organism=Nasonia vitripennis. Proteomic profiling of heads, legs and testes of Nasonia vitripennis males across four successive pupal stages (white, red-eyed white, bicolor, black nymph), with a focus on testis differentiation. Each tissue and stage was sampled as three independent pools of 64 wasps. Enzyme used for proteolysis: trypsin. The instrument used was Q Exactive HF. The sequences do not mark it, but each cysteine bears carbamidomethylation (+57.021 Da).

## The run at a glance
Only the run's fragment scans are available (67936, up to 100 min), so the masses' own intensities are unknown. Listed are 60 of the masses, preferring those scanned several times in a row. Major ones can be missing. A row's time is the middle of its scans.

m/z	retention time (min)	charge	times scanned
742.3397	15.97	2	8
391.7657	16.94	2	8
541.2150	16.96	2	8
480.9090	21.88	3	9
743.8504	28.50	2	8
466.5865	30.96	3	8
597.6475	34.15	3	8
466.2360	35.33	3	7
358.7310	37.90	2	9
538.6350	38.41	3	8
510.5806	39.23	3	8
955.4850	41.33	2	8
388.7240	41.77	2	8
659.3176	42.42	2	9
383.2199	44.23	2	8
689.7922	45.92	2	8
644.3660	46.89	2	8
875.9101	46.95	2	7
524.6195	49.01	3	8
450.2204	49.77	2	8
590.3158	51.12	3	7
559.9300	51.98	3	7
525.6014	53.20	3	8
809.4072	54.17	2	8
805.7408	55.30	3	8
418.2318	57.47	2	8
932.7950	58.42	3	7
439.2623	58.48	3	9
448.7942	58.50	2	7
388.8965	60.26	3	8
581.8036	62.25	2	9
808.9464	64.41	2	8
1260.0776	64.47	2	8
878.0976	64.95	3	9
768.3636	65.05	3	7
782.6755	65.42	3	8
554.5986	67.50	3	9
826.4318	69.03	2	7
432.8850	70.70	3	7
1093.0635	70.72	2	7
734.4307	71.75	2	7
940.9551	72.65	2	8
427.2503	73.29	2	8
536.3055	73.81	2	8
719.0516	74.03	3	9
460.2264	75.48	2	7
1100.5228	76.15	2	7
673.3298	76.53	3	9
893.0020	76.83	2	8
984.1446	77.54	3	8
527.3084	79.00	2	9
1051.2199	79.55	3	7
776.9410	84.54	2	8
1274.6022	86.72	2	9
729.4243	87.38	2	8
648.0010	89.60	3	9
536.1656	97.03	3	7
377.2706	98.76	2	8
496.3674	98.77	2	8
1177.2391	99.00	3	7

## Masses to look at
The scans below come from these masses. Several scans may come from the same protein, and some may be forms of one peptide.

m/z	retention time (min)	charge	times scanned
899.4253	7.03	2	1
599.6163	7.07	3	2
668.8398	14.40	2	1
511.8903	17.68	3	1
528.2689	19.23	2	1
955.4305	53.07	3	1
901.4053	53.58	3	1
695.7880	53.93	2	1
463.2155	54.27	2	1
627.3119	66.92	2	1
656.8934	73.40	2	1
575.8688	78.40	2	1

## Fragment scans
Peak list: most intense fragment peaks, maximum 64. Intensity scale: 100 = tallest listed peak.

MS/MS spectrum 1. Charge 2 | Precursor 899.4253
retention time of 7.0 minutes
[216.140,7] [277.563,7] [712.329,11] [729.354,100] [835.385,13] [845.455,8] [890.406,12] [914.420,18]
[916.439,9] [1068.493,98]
Match: KKNENDPGPPCNNANK via the M+1 peak
Estimated probability: 60%
Source protein: Chitin-binding type-2 domain-containing protein (100123586, A0A7M7G9E5), if the peptide is right
Peak labels: 729.35 is b6; 1068.49 is y10; 914.42 is y8; 890.41 is prec-NH3++; 712.33 is b6-NH3

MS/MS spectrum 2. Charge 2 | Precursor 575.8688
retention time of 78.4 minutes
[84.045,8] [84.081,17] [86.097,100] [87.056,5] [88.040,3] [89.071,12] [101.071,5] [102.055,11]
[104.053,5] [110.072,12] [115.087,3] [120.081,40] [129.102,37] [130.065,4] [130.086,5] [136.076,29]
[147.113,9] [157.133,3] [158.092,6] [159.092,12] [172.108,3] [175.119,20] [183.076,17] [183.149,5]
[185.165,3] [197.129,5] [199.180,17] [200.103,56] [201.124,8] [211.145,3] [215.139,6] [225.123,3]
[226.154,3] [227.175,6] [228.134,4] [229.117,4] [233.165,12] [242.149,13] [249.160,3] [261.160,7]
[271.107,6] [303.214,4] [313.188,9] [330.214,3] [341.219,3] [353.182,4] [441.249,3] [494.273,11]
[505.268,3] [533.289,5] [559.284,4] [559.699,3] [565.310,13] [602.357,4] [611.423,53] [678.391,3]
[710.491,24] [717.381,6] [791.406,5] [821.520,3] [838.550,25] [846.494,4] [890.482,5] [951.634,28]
Match: AQLQVPLLLR
Estimated probability: 99%
Source protein: Vacuolar protein sorting-associated protein 16 homolog (A0A7M6UNF1)
Peak labels: 86.10 is imm(L/I); 200.10 is b2; 611.42 is y5; 951.63 is y8; 838.55 is y7; 710.49 is y6; 175.12 is y1; 183.08 is b2-NH3; 199.18 is int. LL-CO; 242.15 is int. QL; 313.19 is b3; 84.05 is imm(Q-NH3); 227.18 is int. LL; 158.09 is y1-NH3; 101.07 is imm(Q); 183.15 is int. PL-CO; 197.13 is int. VP; 228.13 is int. QV; 441.25 is b4; 211.15 is int. PL; 172.11 is a2; 821.52 is y7-NH3; 341.22 is int. LQV

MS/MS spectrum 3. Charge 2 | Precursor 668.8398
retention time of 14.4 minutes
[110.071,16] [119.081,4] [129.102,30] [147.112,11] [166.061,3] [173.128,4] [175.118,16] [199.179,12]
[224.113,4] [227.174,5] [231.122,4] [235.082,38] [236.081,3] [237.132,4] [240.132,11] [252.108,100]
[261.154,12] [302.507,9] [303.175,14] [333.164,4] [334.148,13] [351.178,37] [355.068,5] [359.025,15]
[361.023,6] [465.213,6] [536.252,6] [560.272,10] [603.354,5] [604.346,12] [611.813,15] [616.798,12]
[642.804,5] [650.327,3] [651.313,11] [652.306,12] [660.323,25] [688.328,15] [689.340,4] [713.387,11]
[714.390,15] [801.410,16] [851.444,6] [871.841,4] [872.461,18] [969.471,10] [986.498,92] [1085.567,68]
Match: NHVNALQQEQR
Estimated probability: 99%
Source protein: Rho GTPase-activating protein 190 (A0A7M7PY54)
Peak labels: 252.11 is b2; 986.50 is y8; 1085.57 is y9; 235.08 is b2-NH3; 351.18 is b3; 660.32 is prec-NH3++; 872.46 is y7; 801.41 is y6; 175.12 is y1; 110.07 is imm(H); 611.81 is y10++; 688.33 is y5; 303.18 is y2; 334.15 is b3-NH3; 969.47 is y8-NH3; 560.27 is y4; 536.25 is b5; 465.21 is b4; 237.13 is int. HV; 333.16 is b3-H2O; 224.11 is a2

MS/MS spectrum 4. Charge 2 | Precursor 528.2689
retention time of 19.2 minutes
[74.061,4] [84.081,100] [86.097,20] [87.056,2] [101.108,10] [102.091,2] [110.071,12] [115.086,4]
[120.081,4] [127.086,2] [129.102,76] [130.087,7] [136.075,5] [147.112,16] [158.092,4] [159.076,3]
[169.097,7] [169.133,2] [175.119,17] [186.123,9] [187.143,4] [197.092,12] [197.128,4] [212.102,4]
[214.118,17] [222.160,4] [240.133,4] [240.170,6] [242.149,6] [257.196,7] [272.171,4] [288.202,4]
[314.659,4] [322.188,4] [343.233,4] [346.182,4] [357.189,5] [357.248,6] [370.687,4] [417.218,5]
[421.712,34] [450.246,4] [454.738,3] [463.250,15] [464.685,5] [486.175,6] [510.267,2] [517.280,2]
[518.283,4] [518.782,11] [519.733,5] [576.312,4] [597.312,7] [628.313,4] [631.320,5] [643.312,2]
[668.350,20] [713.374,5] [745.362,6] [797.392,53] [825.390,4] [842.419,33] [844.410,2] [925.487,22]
Match: VNPNNCPLK
Estimated probability: 99%
Source protein: Chitin-binding type-2 domain-containing protein (100123586, A0A7M7G9E5)
Peak labels: 84.08 is imm(K-NH3); 129.10 is y1-H2O; 421.71 is y7++; 842.42 is y7; 86.10 is imm(L/I); 214.12 is b2; 147.11 is y1; 197.09 is b2-NH3; 101.11 is imm(K); 186.12 is a2; 130.09 is y1-NH3; 745.36 is y6; 357.25 is y3; 486.18 is int. PNNC; 631.32 is y5; 825.39 is y7-NH3; 517.28 is y4; 87.06 is imm(N)

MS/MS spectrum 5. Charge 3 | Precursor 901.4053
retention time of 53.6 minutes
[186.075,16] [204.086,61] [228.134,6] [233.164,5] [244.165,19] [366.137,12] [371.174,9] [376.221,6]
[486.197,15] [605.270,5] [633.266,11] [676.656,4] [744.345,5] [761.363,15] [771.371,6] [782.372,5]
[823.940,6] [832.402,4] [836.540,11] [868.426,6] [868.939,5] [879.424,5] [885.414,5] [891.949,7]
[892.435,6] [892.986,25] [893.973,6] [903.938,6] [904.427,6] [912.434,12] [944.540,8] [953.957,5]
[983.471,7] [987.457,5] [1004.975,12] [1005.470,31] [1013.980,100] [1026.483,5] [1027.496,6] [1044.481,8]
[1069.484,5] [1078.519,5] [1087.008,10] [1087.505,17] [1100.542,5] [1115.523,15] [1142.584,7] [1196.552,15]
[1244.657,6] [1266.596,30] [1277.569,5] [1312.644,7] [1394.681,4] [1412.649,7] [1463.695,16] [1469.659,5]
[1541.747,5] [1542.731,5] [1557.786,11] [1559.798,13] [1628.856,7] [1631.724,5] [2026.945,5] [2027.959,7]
Match: CPLDFKPADAN(HexNAc2Hex2Fuc1)FTATR via the M+2 peak
Estimated probability: 90%
Source protein: Chitin-binding type-2 domain-containing protein (100123586, A0A7M7G9E5)
Peak labels: 1013.98 is Y1++; 204.09 is ox HexNAc; 1087.51 is Y1+Fuc++ M+1; 186.08 is ox HexNAc-H2O; 1115.52 is b10; 1196.55 is Y3++; 761.36 is b6; 486.20 is b4; 366.14 is ox HexHexNAc; 912.43 is b8-NH3; 633.27 is b5; 1087.01 is Y1+Fuc++; 371.17 is b3; 1044.48 is b9; 2027.96 is Y1 M+1; 1277.57 is Y4++; 605.27 is a5; 744.35 is b6-NH3; 2026.95 is Y1; 1026.48 is b9-H2O; 1631.72 is b15-H2O

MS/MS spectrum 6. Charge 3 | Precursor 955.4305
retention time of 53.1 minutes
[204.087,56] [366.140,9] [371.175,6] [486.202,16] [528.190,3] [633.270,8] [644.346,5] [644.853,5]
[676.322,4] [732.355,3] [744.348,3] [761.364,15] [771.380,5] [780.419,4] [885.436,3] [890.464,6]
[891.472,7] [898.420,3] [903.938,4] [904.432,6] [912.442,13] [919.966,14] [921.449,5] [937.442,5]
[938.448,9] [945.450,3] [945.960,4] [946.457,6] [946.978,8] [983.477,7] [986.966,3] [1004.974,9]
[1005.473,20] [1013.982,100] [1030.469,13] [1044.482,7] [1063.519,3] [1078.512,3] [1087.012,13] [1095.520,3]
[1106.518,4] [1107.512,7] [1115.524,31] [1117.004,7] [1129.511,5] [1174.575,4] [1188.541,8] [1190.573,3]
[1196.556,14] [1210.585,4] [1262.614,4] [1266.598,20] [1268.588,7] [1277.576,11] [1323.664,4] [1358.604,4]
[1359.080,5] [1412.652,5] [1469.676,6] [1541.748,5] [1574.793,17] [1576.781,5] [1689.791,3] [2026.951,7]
Match: CPLDFKPADANFTATR carrying about 1038 Da of N-glycan of unsettled composition, taking the precursor as the M+2 isotope peak
Estimated probability: 90%
Source protein: Chitin-binding type-2 domain-containing protein (100123586, A0A7M7G9E5)
Peak labels: 1013.98 is Y1++; 204.09 is ox HexNAc; 1115.52 is b10; 486.20 is b4; 761.36 is b6; 1196.56 is Y3++; 1087.01 is Y1+Fuc++; 1277.58 is Y4++; 366.14 is ox HexHexNAc; 633.27 is b5; 1188.54 is Y2+Fuc++; 1044.48 is b9; 2026.95 is Y1; 371.18 is b3; 676.32 is Y1+++; 1174.58 is y11-NH3; 528.19 is ox Hex2HexNAc; 1063.52 is y10

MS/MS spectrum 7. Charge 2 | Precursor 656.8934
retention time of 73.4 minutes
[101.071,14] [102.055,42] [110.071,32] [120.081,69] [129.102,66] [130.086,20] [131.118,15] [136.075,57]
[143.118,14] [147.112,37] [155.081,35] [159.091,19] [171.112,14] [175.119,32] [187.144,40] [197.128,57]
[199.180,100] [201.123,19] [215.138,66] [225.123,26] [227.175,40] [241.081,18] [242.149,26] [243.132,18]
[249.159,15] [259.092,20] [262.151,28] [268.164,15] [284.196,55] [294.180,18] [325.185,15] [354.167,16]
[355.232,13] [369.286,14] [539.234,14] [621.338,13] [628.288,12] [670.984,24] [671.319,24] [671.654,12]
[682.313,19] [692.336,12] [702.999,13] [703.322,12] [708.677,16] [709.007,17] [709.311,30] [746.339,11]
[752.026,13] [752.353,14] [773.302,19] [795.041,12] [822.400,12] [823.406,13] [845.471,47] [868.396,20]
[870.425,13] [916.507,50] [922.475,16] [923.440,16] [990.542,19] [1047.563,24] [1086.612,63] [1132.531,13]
Match: IIGLAGSIEQIAK
Estimated probability: 90%
Source protein: Thioredoxin domain-containing protein (100122150, A0A7M7GFM3)
Peak labels: 199.18 is a2; 129.10 is y1-H2O; 1086.61 is y11; 284.20 is b3; 916.51 is y9; 845.47 is y8; 102.06 is imm(E); 227.18 is b2; 147.11 is y1; 242.15 is int. GLA; 130.09 is y1-NH3; 201.12 is y2-NH3; 101.07 is imm(Q); 355.23 is int. IGLA
Likely interfering peptide: DVTHTQWITISM(ox)FGCR (3+, m/z 656.64): 175.12 is y1; 539.23 is y4; 682.31 is b6; 773.30 is y6; 868.40 is b7

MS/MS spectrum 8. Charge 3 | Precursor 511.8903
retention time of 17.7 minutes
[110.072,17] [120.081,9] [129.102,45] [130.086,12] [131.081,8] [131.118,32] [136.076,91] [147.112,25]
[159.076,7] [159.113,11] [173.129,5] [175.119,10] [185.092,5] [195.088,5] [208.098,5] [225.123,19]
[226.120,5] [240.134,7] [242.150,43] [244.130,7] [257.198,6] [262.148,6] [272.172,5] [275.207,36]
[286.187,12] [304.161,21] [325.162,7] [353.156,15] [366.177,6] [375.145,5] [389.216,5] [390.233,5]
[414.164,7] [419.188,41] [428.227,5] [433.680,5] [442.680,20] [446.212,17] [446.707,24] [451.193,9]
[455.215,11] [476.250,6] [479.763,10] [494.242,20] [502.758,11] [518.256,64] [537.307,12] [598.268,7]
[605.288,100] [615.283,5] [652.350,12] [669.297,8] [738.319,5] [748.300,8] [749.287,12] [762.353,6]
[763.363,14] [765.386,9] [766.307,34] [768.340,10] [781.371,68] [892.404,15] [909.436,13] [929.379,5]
Match: GTGHPSDNYSVDRE
Estimated probability: 99%
Source protein: Chitin-binding type-2 domain-containing protein (100123586, A0A7M7G9E5)
Peak labels: 605.29 is y5; 136.08 is imm(Y); 518.26 is y4; 419.19 is y3; 766.31 is b8; 304.16 is y2; 110.07 is imm(H); 353.16 is b4; 749.29 is b8-NH3; 748.30 is b8-H2O; 131.08 is a2; 414.16 is int. PSDN; 159.08 is b2; 325.16 is a4; 929.38 is b9; 195.09 is int. GH; 738.32 is a8; 185.09 is int. PS; 375.15 is b8-NH3++

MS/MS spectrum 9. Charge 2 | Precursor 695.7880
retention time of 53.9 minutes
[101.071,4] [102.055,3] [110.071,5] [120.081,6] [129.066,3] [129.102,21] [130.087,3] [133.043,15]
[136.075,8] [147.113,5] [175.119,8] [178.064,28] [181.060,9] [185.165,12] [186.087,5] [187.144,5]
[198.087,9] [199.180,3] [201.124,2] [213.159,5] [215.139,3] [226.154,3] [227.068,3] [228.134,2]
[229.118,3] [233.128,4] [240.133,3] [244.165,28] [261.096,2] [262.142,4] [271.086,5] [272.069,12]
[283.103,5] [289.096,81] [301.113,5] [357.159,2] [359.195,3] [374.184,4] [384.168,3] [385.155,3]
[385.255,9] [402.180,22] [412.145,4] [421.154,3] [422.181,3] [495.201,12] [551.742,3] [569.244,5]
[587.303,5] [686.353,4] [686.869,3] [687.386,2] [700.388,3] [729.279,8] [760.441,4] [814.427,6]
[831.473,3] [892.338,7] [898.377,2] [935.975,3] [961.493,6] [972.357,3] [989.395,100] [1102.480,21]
Match: CQLPYCFCSR
Estimated probability: 99%
Source protein: Chitin-binding type-2 domain-containing protein (100123586, A0A7M7G9E5)
Peak labels: 989.40 is y7; 289.10 is b2; 402.18 is b3; 1102.48 is y8; 133.04 is a1; 495.20 is y7++; 272.07 is b2-NH3; 729.28 is y5; 175.12 is y1; 136.08 is imm(Y); 892.34 is y6; 120.08 is imm(F); 271.09 is b2-H2O; 569.24 is y4; 101.07 is imm(Q); 374.18 is a3; 384.17 is b3-H2O; 422.18 is y3; 421.15 is int. PYC; 551.74 is y8++; 385.16 is b3-NH3

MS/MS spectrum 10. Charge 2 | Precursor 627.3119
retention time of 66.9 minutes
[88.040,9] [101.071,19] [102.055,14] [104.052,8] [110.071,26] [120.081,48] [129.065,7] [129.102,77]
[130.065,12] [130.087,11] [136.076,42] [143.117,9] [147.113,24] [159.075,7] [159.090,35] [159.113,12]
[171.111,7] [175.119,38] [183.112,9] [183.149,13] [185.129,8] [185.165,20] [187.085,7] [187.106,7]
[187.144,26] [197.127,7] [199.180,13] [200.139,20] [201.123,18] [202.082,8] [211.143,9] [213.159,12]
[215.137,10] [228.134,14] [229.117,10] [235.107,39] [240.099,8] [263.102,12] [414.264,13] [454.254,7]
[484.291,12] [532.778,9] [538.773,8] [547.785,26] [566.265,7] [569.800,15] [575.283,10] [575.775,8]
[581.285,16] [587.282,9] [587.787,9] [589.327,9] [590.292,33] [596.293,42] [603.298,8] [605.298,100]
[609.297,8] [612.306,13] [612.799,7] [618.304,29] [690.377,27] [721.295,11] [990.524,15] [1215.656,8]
Match: DFSNVTDVISR via the M+1 peak
Estimated probability: 45%
Source protein: Rho GTPase-activating protein 190 (A0A7M7PY54), if the peptide is right
Peak labels: 120.08 is imm(F); 235.11 is a2; 175.12 is y1; 618.30 is prec-NH3++; 690.38 is y6; 990.52 is y9; 263.10 is b2; 589.33 is y5; 88.04 is a1

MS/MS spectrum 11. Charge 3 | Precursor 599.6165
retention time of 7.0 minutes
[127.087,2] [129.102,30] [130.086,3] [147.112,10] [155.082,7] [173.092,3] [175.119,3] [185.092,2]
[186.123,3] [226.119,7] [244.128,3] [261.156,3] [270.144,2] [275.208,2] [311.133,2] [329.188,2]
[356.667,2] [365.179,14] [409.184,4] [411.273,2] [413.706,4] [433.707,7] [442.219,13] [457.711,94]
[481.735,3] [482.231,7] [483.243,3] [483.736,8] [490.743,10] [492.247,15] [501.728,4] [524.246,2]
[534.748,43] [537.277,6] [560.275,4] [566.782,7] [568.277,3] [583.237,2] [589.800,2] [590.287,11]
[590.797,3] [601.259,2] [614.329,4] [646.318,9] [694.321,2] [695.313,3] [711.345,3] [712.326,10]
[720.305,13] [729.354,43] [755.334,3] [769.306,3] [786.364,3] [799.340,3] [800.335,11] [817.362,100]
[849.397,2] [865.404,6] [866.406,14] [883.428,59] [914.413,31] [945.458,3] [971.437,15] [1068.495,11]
Match: KKNENDPGPPCNNANK
Estimated probability: 99%
Source protein: Chitin-binding type-2 domain-containing protein (100123586, A0A7M7G9E5)
Peak labels: 817.36 is y7; 457.71 is y8++; 883.43 is b8; 729.35 is b6; 534.75 is y10++; 914.41 is y8; 129.10 is b2++; 971.44 is y9; 866.41 is b8-NH3; 365.18 is b6++; 442.22 is b8++; 720.31 is y6; 1068.50 is y10; 800.34 is y7-NH3; 147.11 is y1; 712.33 is b6-NH3; 490.74 is b9++; 482.23 is b9-NH3++; 155.08 is int. PG; 433.71 is b8-NH3++; 560.28 is y5; 614.33 is b5; 413.71 is b7++; 409.18 is y7++; 130.09 is y1-NH3; 244.13 is y2-NH3; 261.16 is y2; 711.35 is b6-H2O; 481.74 is b9-H2O++; 186.12 is b3++; 127.09 is int. PG-CO; 356.67 is b6-NH3++

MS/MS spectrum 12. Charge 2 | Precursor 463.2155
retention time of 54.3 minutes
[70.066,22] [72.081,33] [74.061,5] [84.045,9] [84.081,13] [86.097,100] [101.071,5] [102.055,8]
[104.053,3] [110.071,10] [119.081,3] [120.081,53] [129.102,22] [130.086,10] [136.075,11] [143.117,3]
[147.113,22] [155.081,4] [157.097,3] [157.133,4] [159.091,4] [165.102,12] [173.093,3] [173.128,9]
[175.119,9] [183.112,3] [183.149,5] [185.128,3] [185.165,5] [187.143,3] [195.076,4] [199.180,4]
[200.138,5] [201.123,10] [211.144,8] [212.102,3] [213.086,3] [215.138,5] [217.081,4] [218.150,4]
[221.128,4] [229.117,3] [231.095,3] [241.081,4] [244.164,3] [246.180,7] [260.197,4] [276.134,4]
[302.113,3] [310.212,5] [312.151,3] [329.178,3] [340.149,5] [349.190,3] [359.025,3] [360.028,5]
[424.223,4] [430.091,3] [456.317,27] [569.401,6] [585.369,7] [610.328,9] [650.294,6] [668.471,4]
Match: unidentified

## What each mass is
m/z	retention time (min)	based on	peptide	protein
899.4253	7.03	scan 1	KKNENDPGPPCNNANK via the M+1 peak (uncertain)	Chitin-binding type-2 domain-containing protein (A0A7M7G9E5), if the peptide is right
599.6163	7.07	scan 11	KKNENDPGPPCNNANK	Chitin-binding type-2 domain-containing protein (A0A7M7G9E5)
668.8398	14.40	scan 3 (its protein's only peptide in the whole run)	NHVNALQQEQR	Rho GTPase-activating protein 190 (A0A7M7PY54) (rests on one peptide)
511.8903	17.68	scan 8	GTGHPSDNYSVDRE	Chitin-binding type-2 domain-containing protein (A0A7M7G9E5)
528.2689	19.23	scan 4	VNPNNCPLK	Chitin-binding type-2 domain-containing protein (A0A7M7G9E5)
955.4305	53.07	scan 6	CPLDFKPADANFTATR plus an N-glycan near 1038 Da; its composition is open, taking the precursor as the M+2 isotope peak	Chitin-binding type-2 domain-containing protein (A0A7M7G9E5)
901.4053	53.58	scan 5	CPLDFKPADAN(HexNAc2Hex2Fuc1)FTATR via the M+2 peak	Chitin-binding type-2 domain-containing protein (A0A7M7G9E5)
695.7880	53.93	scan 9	CQLPYCFCSR	Chitin-binding type-2 domain-containing protein (A0A7M7G9E5)
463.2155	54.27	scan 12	not assigned	-
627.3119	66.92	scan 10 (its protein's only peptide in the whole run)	DFSNVTDVISR via the M+1 peak (only a guess)	Rho GTPase-activating protein 190 (A0A7M7PY54), if the peptide is right (rests on one peptide)
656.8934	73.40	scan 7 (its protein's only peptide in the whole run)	IIGLAGSIEQIAK	Thioredoxin domain-containing protein (A0A7M7GFM3) (rests on one peptide)
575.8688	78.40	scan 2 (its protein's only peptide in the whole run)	AQLQVPLLLR	Vacuolar protein sorting-associated protein 16 homolog (A0A7M6UNF1) (rests on one peptide)

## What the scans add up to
- Scans 4, 5, 6, 8, 9 and 11: 5 peptides of Chitin-binding type-2 domain-containing protein (100123586, A0A7M7G9E5). These scans cover residues 119-128, 171-179, 425-456 and 476-489 of its 489 residues. Scan 1 may belong here too.